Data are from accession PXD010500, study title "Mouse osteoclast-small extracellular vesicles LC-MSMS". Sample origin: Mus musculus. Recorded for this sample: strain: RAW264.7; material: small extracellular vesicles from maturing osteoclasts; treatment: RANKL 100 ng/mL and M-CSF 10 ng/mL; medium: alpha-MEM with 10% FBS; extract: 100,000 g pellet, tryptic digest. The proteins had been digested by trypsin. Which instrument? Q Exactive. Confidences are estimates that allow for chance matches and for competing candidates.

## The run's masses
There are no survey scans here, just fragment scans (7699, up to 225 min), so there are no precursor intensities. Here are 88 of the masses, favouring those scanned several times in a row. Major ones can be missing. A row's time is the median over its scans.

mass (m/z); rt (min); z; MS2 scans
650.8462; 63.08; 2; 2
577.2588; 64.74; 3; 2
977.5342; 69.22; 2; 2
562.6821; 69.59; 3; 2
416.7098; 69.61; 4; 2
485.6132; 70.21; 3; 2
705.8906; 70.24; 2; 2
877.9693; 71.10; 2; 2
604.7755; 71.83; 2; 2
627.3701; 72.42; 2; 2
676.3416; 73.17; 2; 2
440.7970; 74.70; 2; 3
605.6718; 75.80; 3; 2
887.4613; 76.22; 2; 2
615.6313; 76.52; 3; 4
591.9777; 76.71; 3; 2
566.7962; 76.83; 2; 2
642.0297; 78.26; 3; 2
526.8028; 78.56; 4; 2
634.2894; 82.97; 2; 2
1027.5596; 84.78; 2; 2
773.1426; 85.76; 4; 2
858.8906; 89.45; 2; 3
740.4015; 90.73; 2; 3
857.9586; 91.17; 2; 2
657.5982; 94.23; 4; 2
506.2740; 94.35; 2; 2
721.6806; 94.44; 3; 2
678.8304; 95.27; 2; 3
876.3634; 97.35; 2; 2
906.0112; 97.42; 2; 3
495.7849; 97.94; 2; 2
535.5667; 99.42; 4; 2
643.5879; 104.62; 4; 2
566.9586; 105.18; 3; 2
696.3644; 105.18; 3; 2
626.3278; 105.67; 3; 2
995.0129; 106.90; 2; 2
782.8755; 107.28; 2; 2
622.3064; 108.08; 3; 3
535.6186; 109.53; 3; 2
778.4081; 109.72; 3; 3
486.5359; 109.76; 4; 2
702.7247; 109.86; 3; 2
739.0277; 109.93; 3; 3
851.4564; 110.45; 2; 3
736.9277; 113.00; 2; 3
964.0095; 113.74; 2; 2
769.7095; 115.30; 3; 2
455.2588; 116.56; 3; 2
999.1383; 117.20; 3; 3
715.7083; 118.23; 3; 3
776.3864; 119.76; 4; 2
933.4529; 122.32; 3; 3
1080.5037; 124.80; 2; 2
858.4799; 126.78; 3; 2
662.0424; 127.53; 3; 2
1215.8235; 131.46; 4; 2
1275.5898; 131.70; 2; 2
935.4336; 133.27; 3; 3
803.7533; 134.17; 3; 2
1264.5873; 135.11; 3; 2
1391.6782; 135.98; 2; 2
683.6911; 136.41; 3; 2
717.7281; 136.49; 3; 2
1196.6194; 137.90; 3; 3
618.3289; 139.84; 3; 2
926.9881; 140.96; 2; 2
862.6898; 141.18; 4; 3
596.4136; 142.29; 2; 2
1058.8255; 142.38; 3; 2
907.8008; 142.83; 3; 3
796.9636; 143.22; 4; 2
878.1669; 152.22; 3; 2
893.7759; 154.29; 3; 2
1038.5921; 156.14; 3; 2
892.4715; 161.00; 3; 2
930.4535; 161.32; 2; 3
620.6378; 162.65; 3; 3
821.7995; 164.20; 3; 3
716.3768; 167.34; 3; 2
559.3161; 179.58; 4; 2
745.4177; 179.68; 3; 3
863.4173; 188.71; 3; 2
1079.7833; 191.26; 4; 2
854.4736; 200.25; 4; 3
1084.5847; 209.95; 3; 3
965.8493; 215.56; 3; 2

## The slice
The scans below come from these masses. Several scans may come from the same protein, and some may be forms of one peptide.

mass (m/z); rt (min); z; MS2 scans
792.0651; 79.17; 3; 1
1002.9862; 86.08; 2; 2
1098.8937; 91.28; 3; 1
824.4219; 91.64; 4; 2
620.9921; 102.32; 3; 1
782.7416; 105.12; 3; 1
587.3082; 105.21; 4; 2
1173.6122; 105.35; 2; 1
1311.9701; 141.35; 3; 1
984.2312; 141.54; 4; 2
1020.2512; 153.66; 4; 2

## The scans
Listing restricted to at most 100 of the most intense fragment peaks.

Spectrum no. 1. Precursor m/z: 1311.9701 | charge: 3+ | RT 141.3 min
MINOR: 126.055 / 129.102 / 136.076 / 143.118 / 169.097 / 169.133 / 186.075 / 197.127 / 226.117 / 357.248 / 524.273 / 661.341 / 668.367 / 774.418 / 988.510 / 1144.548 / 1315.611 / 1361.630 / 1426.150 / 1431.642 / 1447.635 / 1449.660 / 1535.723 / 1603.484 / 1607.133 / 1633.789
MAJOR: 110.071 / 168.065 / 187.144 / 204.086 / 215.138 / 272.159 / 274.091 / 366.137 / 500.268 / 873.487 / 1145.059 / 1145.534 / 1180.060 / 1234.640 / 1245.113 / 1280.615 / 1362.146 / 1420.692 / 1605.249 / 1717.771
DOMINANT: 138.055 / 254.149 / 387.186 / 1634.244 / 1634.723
What it could be: {"ITGLDPAGPNFEYAEAPSRLSPDDADFVDVLHTFTR": 0.90}
Explained peaks: 110.071 imm. H | 136.076 imm. Y | 187.144 a2 | 197.127 b2-H2O | 215.138 b2 | 226.117 internal PAG | 254.149 b3-H2O | 272.159 b3 | 387.186 internal TGLD | 500.268 b5 | 524.273 y4 | 661.341 y5 | 668.367 b7 | 774.418 y6 | 873.487 y7 | 988.510 y8 | 1144.548 y20++ | 1180.060 y21++ | 1234.640 y10 | 1361.630 y24++ | 1420.692 y12 | 1426.150 y25++ | 1535.723 y13 | 1605.249 y28++ | 1633.789 y29++ | 1717.771 y31++

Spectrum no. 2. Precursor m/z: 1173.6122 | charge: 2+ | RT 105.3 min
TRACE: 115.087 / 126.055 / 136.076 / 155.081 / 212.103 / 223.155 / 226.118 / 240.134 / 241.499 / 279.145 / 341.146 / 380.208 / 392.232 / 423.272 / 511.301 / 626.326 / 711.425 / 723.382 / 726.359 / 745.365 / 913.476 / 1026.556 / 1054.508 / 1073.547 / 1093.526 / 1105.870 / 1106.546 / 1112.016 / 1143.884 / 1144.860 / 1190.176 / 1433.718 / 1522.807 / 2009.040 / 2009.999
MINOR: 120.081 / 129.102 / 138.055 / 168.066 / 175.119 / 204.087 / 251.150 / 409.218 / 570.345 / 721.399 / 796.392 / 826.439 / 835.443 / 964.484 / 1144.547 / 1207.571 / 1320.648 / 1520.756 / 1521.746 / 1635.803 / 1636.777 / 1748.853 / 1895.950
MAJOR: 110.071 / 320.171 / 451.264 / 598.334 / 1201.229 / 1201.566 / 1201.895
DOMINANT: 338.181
What it could be: {"SIHLFIDSLLNEENPSKAYR": 0.99}
Explained peaks: 110.071 imm. H | 120.081 imm. F | 136.076 imm. Y | 175.119 y1 | 212.103 internal NP | 223.155 internal IH-CO | 251.150 internal IH | 320.171 b3-H2O | 338.181 b3 | 341.146 internal ENP | 409.218 y3 | 423.272 a4 | 451.264 b4 | 511.301 internal IHLF | 598.334 b5 | 711.425 b6 | 721.399 y6 | 826.439 b7 | 835.443 y7 | 913.476 b8 | 964.484 y8 | 1026.556 b9 | 1073.547 y18++ | 1093.526 y9 | 1207.571 y10 | 1320.648 y11 | 1433.718 y12 | 1520.756 y13 | 1635.803 y14 | 1748.853 y15 | 1895.950 y16 | 2009.040 b18

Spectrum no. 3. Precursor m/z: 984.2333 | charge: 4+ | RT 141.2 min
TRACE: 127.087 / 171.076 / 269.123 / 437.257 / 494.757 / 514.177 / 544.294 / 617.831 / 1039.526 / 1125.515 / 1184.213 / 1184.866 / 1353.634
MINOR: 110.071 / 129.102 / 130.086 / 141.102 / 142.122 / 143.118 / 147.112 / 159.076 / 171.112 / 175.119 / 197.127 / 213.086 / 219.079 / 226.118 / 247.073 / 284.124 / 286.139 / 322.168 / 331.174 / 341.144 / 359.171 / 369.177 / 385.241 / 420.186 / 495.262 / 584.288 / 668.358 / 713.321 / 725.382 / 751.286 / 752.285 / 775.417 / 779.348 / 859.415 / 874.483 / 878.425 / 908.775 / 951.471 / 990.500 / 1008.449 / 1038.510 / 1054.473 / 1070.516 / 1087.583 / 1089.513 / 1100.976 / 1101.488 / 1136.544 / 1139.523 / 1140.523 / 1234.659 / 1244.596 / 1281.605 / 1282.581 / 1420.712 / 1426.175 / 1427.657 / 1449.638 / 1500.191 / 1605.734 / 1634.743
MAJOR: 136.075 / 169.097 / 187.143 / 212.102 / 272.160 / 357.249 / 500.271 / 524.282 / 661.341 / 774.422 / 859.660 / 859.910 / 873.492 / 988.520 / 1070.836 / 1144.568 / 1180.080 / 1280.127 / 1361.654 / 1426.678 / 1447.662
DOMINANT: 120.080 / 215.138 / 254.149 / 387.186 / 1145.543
The same neutral mass as scan 1, at another charge and at about the same time. The peaks in common include that scan's y7, y8, y10, y12, y20++, y21++, y24++ and y25++.
What it could be: {"ITGLDPAGPNFEYAEAPSRLSPDDADFVDVLHTFTR": 0.99}
Explained peaks: 110.071 imm. H | 120.080 imm. F | 136.075 imm. Y | 141.102 internal PA-CO | 143.118 internal GL-CO | 159.076 internal TG | 169.097 internal PA | 171.112 internal GL | 175.119 y1 | 187.143 a2 | 197.127 b2-H2O | 212.102 internal PN | 213.086 internal DP | 215.138 b2 | 226.118 internal PAG | 254.149 b3-H2O | 269.123 internal GPN | 272.160 b3 | 284.124 internal DPA | 286.139 internal GLD | 322.168 y5-H2O++ | 331.174 y5++ | 341.144 internal DPAG | 357.249 a4 | 359.171 internal PNF | 369.177 internal AEAP | 385.241 b4 | 387.186 internal TGLD | 494.757 y8++ | 500.271 b5 | 514.177 internal PDDAD | 524.282 y4 | 544.294 y9++ | 617.831 y10++ | 661.341 y5 | 668.358 b7 | 725.382 b8 | 774.422 y6 | 873.492 y7 | 988.520 y8 | 1070.516 y28+++ | 1087.583 y9 | 1089.513 y29+++ | 1144.568 y20++ | 1145.543 y31+++ | 1180.080 y21++ | 1234.659 y10 | 1244.596 y22++ | 1280.127 y23++ | 1361.654 y24++ | 1420.712 y12 | 1426.175 y25++ | 1426.678 y25++ 13C

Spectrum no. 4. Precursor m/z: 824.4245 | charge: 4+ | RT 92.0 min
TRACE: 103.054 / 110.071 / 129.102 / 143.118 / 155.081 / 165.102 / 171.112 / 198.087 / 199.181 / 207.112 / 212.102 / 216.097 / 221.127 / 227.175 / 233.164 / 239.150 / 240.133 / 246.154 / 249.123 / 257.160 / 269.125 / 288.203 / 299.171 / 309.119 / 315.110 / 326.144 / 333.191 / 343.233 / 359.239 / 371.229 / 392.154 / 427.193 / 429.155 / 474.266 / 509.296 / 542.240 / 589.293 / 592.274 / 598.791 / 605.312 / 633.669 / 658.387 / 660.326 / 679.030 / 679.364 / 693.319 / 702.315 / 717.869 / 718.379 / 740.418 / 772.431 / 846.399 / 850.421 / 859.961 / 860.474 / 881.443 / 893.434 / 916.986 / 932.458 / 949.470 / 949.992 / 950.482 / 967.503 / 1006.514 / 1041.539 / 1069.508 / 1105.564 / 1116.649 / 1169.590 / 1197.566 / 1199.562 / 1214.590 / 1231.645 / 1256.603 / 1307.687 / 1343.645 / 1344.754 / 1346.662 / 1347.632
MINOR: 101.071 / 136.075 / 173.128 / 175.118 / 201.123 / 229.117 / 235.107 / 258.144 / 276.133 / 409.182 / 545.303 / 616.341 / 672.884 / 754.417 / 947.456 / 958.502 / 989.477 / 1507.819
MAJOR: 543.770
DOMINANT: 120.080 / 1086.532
What it could be: {"SIGIQKPVGHVDIYPNGGTFQPGC[Carbamidomethyl]NIGEAIR": 0.99}
Explained peaks: 101.071 imm. Q | 110.071 imm. H | 120.080 imm. F | 136.075 imm. Y | 143.118 internal IG-CO | 155.081 internal PG | 171.112 internal IG | 173.128 a2 | 175.118 y1 | 198.087 internal GGT-H2O | 201.123 b2 | 212.102 internal PN | 216.097 internal GGT | 221.127 internal TF-CO | 229.117 internal DI | 240.133 b3-H2O | 249.123 internal TF | 257.160 internal QK | 258.144 b3 | 269.125 internal PNG | 276.133 internal FQ | 288.203 y2 | 299.171 internal GIQ | 315.110 internal PGC[Carbamidomethyl] | 326.144 internal PNGG | 343.233 a4 | 359.239 y3 | 371.229 b4 | 409.182 internal GHVD | 427.193 internal PNGGT | 429.155 internal PGC[Carbamidomethyl]N | 509.296 b10++ | 542.240 internal PGC[Carbamidomethyl]NI | 543.770 y10++ | 545.303 y5 | 598.791 y11-H2O++ | 616.341 b12++ | 658.387 y6 | 672.884 b13++ | 754.417 b14++ | 772.431 y7 | 859.961 b16++ | 916.986 b18++ | 932.458 y8 | 958.502 b19-H2O++ | 967.503 b19++ | 989.477 y9 | 1069.508 y10-NH3 | 1086.532 y10 | 1116.649 b11 | 1197.566 y11-NH3 | 1199.562 y22-NH3++ | 1214.590 y11 | 1343.645 y12-H2O | 1344.754 b13 | 1507.819 b14

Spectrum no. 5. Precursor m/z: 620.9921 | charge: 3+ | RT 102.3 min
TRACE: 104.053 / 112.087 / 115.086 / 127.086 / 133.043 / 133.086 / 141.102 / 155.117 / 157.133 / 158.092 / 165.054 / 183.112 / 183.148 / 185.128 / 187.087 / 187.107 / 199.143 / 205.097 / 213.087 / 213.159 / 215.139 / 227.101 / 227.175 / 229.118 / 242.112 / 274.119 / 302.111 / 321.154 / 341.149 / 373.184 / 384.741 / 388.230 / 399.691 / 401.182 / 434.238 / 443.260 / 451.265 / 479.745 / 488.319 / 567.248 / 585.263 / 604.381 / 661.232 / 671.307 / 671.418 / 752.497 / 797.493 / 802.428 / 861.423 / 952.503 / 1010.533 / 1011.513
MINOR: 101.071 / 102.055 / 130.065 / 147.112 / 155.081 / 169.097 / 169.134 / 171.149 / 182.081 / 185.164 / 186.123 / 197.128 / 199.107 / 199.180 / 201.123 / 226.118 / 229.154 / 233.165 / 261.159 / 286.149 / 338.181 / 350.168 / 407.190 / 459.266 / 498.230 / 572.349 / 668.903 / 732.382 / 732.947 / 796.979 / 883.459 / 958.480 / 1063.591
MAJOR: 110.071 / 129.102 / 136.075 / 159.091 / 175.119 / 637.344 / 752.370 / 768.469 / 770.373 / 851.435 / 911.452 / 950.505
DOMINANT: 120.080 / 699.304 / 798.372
What it could be: {"REPDSNVIVVDWLYR": 0.99}
Explained peaks: 102.055 imm. E | 112.087 imm. R-NH3 | 136.075 imm. Y | 158.092 y1-NH3 | 159.091 imm. W | 171.149 internal VV-CO | 175.119 y1 | 185.164 internal VI-CO | 199.107 internal EP-CO | 199.143 internal VV | 213.087 internal PD | 213.159 internal VI | 227.101 internal EP | 274.119 internal DW-CO | 286.149 b2 | 302.111 internal DW | 321.154 y2-NH3 | 338.181 y2 | 341.149 b6-H2O++ | 399.691 b7++ | 401.182 internal VDW | 434.238 y3-NH3 | 451.265 y3 | 498.230 b4 | 567.248 b5-H2O | 585.263 b5 | 637.344 y4 | 671.307 a6 | 699.304 b6 | 752.370 y5 | 770.373 a7 | 798.372 b7 | 851.435 y6 | 883.459 a8 | 911.452 b8 | 950.505 y7 | 1010.533 b9 | 1063.591 y8

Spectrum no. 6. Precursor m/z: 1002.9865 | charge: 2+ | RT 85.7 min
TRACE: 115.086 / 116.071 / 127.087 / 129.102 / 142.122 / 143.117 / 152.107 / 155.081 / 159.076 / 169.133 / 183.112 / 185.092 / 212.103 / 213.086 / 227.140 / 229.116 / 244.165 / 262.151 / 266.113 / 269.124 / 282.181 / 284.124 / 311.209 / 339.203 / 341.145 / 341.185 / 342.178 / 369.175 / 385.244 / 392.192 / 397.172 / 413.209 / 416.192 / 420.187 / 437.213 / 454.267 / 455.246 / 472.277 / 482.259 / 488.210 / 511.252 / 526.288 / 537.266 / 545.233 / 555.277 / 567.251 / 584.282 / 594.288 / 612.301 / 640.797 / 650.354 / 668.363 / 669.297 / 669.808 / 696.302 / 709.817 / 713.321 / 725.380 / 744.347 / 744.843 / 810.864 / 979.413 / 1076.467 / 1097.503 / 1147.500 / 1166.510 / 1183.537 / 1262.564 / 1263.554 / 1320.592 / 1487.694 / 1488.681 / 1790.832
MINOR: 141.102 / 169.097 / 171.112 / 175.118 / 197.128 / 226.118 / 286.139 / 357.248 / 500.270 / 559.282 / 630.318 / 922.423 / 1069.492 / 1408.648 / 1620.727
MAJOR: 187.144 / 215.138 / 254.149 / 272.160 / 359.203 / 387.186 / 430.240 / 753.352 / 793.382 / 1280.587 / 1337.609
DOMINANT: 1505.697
Compared with scan 1, this peptide measures about 1928.93 Da lighter. The peaks in common include that scan's b2, b3, b5 and b7. Shifted by that mass, divided by the ion's charge: that scan's y28++ to 640.797 (y11++ here).
What it could be: {"ITGLDPAGPNFEYAEAPSR": 0.99}
Explained peaks: 127.087 internal GP-CO | 141.102 internal PA-CO | 143.117 internal GL-CO | 155.081 internal GP | 159.076 internal TG | 169.097 internal PA | 171.112 internal GL | 175.118 y1 | 185.092 internal PS | 187.144 a2 | 197.128 b2-H2O | 212.103 internal PN | 213.086 internal DP | 215.138 b2 | 226.118 internal PAG | 229.116 internal LD | 244.165 a3 | 254.149 b3-H2O | 262.151 y2 | 269.124 internal GPN | 272.160 b3 | 284.124 internal DPA | 286.139 internal GLD | 341.145 internal DPAG | 342.178 y3-NH3 | 357.248 a4 | 359.203 y3 | 369.175 internal AEAP | 385.244 b4 | 387.186 internal TGLD | 413.209 y4-NH3 | 416.192 internal GPNF | 430.240 y4 | 437.213 internal PAGPN | 472.277 a5 | 482.259 b5-H2O | 488.210 internal PNFE | 500.270 b5 | 559.282 y5 | 584.282 internal PAGPNF | 630.318 y6 | 640.797 y11++ | 650.354 b7-H2O | 668.363 b7 | 725.380 b8 | 744.347 y14-H2O++ | 744.843 y14-NH3++ | 753.352 y14++ | 793.382 y7 | 810.864 y15++ | 922.423 y8 | 1069.492 y9 | 1166.510 y10-NH3 | 1183.537 y10 | 1263.554 y11-NH3 | 1280.587 y11 | 1320.592 y12-NH3 | 1337.609 y12 | 1408.648 y13 | 1487.694 y14-H2O | 1488.681 y14-NH3 | 1505.697 y14 | 1620.727 y15 | 1790.832 y17

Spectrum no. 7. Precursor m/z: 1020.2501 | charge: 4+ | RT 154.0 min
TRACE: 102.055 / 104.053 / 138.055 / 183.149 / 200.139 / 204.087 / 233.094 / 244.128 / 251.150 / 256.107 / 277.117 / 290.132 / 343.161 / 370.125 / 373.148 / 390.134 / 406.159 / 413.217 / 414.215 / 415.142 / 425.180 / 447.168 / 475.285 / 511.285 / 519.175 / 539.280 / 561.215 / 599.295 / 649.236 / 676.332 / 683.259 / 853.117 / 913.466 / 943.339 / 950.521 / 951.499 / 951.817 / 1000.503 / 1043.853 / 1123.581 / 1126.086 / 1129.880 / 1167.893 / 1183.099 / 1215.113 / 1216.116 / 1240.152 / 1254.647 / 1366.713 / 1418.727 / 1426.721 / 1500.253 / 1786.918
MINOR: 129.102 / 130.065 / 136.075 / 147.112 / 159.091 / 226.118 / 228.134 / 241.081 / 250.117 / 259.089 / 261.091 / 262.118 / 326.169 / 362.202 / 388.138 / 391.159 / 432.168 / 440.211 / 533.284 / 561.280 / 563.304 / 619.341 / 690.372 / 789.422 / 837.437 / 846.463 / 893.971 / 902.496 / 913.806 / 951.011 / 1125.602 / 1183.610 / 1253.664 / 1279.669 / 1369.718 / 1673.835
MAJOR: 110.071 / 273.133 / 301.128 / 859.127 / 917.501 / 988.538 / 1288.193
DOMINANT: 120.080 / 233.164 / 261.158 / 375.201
What it could be: {"FINWMEEEFNYPLDNVHLLGYSLGAHAAGVAGSLTNK": 0.99}
Explained peaks: 102.055 imm. E | 104.053 imm. M | 110.071 imm. H | 120.080 imm. F | 129.102 y1-H2O | 136.075 imm. Y | 147.112 y1 | 159.091 imm. W | 200.139 internal IN-CO | 228.134 internal IN | 233.094 internal ME-CO | 233.164 a2 | 244.128 y2-NH3 | 251.150 internal HL | 261.091 internal ME | 261.158 b2 | 262.118 internal FN | 273.133 internal NW-CO | 277.117 internal EF | 301.128 internal NW | 326.169 internal PLD | 343.161 internal LDN | 362.202 y3 | 373.148 internal EFN-H2O | 375.201 b3 | 390.134 internal MEE | 391.159 internal EFN | 406.159 internal EEF | 414.215 internal INW | 425.180 internal FNY | 432.168 internal NWM | 440.211 internal PLDN | 447.168 internal WME | 475.285 y4 | 519.175 internal MEEE | 533.284 a4 | 539.280 internal PLDNV | 561.280 b4 | 563.304 y12++ | 619.341 y6 | 690.372 y7 | 837.437 y18++ | 846.463 y9 | 859.127 y26+++ | 893.971 y19++ | 913.466 y27+++ | 913.806 y27+++ 13C | 917.501 y10 | 950.521 y20++ | 951.499 y28+++ | 988.538 y11 | 1000.503 y29+++ | 1125.602 y12 | 1183.099 y24++ | 1183.610 y24++ 13C | 1253.664 y14 | 1279.669 y26-NH3++ | 1288.193 y26++ | 1369.718 y27++ | 1426.721 y28++ | 1500.253 y29++ | 1673.835 y18 | 1786.918 y19

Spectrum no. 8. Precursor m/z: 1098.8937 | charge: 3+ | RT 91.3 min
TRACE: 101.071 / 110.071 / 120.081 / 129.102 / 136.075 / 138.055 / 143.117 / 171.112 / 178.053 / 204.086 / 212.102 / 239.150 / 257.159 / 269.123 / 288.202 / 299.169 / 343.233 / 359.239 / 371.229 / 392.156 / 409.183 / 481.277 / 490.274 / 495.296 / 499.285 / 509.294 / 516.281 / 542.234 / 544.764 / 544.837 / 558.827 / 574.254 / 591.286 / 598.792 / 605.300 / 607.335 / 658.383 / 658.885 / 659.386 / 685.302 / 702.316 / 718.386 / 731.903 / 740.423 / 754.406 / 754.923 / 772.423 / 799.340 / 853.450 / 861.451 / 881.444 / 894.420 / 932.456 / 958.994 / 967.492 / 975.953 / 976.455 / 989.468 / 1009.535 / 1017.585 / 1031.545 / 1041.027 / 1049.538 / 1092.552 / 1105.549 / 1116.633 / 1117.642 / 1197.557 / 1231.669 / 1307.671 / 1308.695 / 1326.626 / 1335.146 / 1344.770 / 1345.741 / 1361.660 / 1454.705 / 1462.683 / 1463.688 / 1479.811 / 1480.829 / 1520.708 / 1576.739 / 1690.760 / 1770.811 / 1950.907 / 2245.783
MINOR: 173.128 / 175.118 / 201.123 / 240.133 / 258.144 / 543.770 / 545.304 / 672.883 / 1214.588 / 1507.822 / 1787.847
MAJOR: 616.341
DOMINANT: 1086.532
Same neutral mass as scan 4, in a different charge state. Shared peaks include scan 4's y5, y6, y7, y8, y9, y10, y10++ and y11.
What it could be: {"SIGIQKPVGHVDIYPNGGTFQPGC[Carbamidomethyl]NIGEAIR": 0.99}
Explained peaks: 101.071 imm. Q | 110.071 imm. H | 120.081 imm. F | 136.075 imm. Y | 143.117 internal IG-CO | 171.112 internal IG | 173.128 a2 | 175.118 y1 | 201.123 b2 | 212.102 internal PN | 240.133 b3-H2O | 257.159 internal QK | 258.144 b3 | 269.123 internal PNG | 288.202 y2 | 299.169 internal GIQ | 343.233 a4 | 359.239 y3 | 371.229 b4 | 409.183 internal GHVD | 481.277 b5-H2O | 490.274 internal PVGHV | 499.285 b5 | 509.294 b10++ | 542.234 internal PGC[Carbamidomethyl]NI | 543.770 y10++ | 545.304 y5 | 558.827 b11++ | 598.792 y11-H2O++ | 605.300 internal PVGHVD | 607.335 b12-H2O++ | 616.341 b12++ | 658.383 y6 | 672.883 b13++ | 754.406 b14++ | 772.423 y7 | 894.420 y17++ | 932.456 y8 | 958.994 b19-NH3++ | 975.953 y18++ | 989.468 y9 | 1017.585 b10 | 1041.027 b20++ | 1086.532 y10 | 1116.633 b11 | 1117.642 b11 13C | 1197.557 y11-NH3 | 1214.588 y11 | 1231.669 b12 | 1344.770 b13 | 1361.660 y12 | 1507.822 b14 | 1576.739 y15 | 1770.811 y17-NH3 | 1787.847 y17 | 1950.907 y18

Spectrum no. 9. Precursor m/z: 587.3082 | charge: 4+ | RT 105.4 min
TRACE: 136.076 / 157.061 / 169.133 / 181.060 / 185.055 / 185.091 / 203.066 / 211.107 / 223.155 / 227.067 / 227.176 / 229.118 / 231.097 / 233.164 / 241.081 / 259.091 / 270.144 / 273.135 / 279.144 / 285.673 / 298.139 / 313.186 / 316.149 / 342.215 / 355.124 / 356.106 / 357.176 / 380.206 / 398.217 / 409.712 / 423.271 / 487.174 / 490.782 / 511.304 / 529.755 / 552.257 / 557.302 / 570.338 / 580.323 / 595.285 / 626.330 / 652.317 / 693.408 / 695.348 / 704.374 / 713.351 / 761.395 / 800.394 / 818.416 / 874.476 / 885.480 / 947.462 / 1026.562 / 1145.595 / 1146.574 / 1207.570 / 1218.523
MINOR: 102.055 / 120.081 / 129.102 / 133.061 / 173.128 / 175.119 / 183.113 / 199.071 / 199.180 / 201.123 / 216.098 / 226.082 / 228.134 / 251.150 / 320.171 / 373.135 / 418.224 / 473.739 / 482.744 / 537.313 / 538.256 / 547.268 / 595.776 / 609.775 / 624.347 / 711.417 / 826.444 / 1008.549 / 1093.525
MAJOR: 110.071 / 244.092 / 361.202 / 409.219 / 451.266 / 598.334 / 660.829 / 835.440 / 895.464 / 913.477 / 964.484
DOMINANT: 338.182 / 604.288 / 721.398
The same neutral mass as scan 2, in a different charge state and at about the same time. Shared peaks include that scan's b9, y1, y3, y6, y7, y8, y9 and y10.
What it could be: {"SIHLFIDSLLNEENPSKAYR": 0.99}
Explained peaks: 102.055 imm. E | 110.071 imm. H | 120.081 imm. F | 136.076 imm. Y | 173.128 a2 | 175.119 y1 | 183.113 b2-H2O | 185.055 internal DS-H2O | 185.091 internal PS | 199.180 internal LL-CO | 201.123 b2 | 203.066 internal DS | 216.098 internal NE-CO | 223.155 internal IH-CO | 226.082 internal NE-H2O | 227.176 internal LL | 228.134 internal LN | 229.118 internal ID | 231.097 internal EE-CO | 241.081 internal EE-H2O | 244.092 internal NE | 251.150 internal IH | 259.091 internal EE | 298.139 internal IDS-H2O | 313.186 internal PSK | 316.149 internal IDS | 320.171 b3-H2O | 338.182 b3 | 355.124 internal NEE-H2O | 357.176 internal LNE | 361.202 y6++ | 373.135 internal NEE | 398.217 internal HLF | 409.219 y3 | 409.712 y7-NH3++ | 418.224 y7++ | 423.271 a4 | 451.266 b4 | 473.739 y8-H2O++ | 482.744 y8++ | 487.174 internal NEEN | 511.304 internal IHLF | 537.313 y4 | 538.256 y9-H2O++ | 547.268 y9++ | 570.338 a5 | 580.323 b5-H2O | 595.285 y10-H2O++ | 595.776 y10-NH3++ | 598.334 b5 | 604.288 y10++ | 624.347 y5 | 652.317 y11-NH3++ | 660.829 y11++ | 693.408 b6-H2O | 704.374 y6-NH3 | 711.417 b6 | 721.398 y6 | 826.444 b7 | 835.440 y7 | 885.480 a8 | 895.464 b8-H2O | 913.477 b8 | 947.462 y8-NH3 | 964.484 y8 | 1008.549 b9-H2O | 1026.562 b9 | 1093.525 y9 | 1207.570 y10

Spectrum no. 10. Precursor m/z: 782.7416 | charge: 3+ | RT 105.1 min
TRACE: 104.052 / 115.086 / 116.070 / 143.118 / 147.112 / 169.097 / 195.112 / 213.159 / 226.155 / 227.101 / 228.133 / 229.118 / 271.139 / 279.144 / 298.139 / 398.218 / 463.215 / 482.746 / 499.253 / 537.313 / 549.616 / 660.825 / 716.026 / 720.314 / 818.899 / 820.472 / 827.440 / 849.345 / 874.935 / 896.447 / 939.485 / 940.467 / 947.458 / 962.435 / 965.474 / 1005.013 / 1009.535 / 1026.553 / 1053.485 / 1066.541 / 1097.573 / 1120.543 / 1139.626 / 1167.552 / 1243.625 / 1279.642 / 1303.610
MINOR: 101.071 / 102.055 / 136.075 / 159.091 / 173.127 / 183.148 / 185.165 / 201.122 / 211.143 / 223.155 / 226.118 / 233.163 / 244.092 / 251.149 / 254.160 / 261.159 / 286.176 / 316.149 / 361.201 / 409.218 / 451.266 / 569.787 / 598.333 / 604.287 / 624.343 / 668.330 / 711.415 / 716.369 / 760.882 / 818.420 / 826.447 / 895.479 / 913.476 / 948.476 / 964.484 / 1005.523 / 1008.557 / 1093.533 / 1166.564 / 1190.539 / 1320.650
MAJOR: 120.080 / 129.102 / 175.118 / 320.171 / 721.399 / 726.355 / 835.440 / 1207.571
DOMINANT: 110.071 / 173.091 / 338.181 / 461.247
The same neutral mass as scan 9, at another charge and at about the same time. Shared peaks include that scan's y6++, y7, y8, y8++, y9, y10, y10++ and y11++.
What it could be: {"SIHLFIDSLLNEENPSKAYR": 0.99}
Explained peaks: 102.055 imm. E | 110.071 imm. H | 120.080 imm. F | 136.075 imm. Y | 173.127 a2 | 175.118 y1 | 201.122 b2 | 223.155 internal IH-CO | 228.133 internal LN | 229.118 internal ID | 233.163 internal LF-CO | 244.092 internal NE | 251.149 internal IH | 261.159 internal LF | 298.139 internal IDS-H2O | 316.149 internal IDS | 320.171 b3-H2O | 338.181 b3 | 361.201 y6++ | 398.218 internal HLF | 409.218 y3 | 451.266 b4 | 463.215 internal FIDS | 482.746 y8++ | 537.313 y4 | 598.333 b5 | 604.287 y10++ | 624.343 y5 | 660.825 y11++ | 711.415 b6 | 721.399 y6 | 760.882 y13++ | 818.420 y7-NH3 | 826.447 b7 | 835.440 y7 | 874.935 y15++ | 895.479 b8-H2O | 896.447 b16-H2O++ | 913.476 b8 | 939.485 y16-H2O++ | 947.458 y8-NH3 | 948.476 y16++ | 964.484 y8 | 1005.013 b18++ | 1005.523 b18++ 13C | 1008.557 b9-H2O | 1026.553 b9 | 1093.533 y9 | 1139.626 b10 | 1190.539 y10-NH3 | 1207.571 y10 | 1303.610 y11-NH3 | 1320.650 y11

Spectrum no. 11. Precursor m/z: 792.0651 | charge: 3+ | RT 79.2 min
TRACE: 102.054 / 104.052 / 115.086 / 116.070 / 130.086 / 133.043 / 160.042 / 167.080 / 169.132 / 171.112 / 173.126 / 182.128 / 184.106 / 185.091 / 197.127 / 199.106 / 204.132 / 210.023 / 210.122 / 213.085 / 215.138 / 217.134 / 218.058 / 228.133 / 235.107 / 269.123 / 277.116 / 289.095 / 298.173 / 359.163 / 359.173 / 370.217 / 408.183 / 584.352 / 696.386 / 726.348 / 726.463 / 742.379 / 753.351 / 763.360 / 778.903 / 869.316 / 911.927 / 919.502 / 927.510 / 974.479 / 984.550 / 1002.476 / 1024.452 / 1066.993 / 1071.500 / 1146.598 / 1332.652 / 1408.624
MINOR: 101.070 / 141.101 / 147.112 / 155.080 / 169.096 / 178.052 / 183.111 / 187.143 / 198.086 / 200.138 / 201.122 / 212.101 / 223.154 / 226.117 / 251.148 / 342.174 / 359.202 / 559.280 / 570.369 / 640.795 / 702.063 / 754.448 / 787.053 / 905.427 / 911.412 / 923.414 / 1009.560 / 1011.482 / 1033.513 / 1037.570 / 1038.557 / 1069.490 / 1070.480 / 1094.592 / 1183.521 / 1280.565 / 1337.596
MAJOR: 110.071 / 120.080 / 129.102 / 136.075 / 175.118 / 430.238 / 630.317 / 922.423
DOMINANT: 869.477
Relative to scan 6, this peptide measures about 369.22 Da heavier. Recurring here: scan 6's y6, y8, y9, y10, y11++, y12, y13 and y14++. Moved by the same mass: that scan's b2 to 584.352 (b5 here), b4 to 754.448 (b7 here), b5 to 869.477 (b8 here), b7 to 1037.570 (b10 here), b8 to 1094.592 (b11 here).
What it could be: {"VNRITGLDPAGPNFEYAEAPSR": 0.99}
Explained peaks: 102.054 imm. E | 120.080 imm. F | 136.075 imm. Y | 141.101 internal PA-CO | 155.080 internal GP | 167.080 internal PS-H2O | 169.096 internal PA | 171.112 internal GL | 175.118 y1 | 184.106 internal PN-CO | 185.091 internal PS | 187.143 internal IT-CO | 197.127 internal IT-H2O | 212.101 internal PN | 213.085 internal DP | 215.138 internal IT | 226.117 internal PAG | 235.107 internal YA | 269.123 internal GPN | 277.116 internal FE | 342.174 y3-NH3 | 359.202 y3 | 370.217 b3 | 430.238 y4 | 559.280 y5 | 584.352 b5 | 630.317 y6 | 640.795 y11++ | 753.351 y14++ | 754.448 b7 | 869.477 b8 | 922.423 y8 | 1037.570 b10 | 1069.490 y9 | 1094.592 b11 | 1183.521 y10 | 1337.596 y12 | 1408.624 y13

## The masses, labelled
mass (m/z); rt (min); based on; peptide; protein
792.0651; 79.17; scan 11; VNRITGLDPAGPNFEYAEAPSR; Lpl
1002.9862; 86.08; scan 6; ITGLDPAGPNFEYAEAPSR; Lpl
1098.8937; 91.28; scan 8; SIGIQKPVGHVDIYPNGGTFQPGC[Carbamidomethyl]NIGEAIR; Lpl
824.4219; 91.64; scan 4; SIGIQKPVGHVDIYPNGGTFQPGC[Carbamidomethyl]NIGEAIR; Lpl
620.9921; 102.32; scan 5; REPDSNVIVVDWLYR; Lpl
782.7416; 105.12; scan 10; SIHLFIDSLLNEENPSKAYR; Lpl
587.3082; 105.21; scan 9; SIHLFIDSLLNEENPSKAYR; Lpl
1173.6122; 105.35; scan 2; SIHLFIDSLLNEENPSKAYR; Lpl
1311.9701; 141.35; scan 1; ITGLDPAGPNFEYAEAPSRLSPDDADFVDVLHTFTR; Lpl
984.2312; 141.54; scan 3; ITGLDPAGPNFEYAEAPSRLSPDDADFVDVLHTFTR; Lpl
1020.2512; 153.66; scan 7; FINWMEEEFNYPLDNVHLLGYSLGAHAAGVAGSLTNK; Lpl

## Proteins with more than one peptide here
- Scans 1, 2, 3, 4, 5, 6, 7, 8, 9, 10 and 11: 7 peptides of Lipoprotein lipase (Lpl, P11152). These scans cover residues 102-116, 138-174, 176-214, 220-250 and 271-290 of its 474 residues.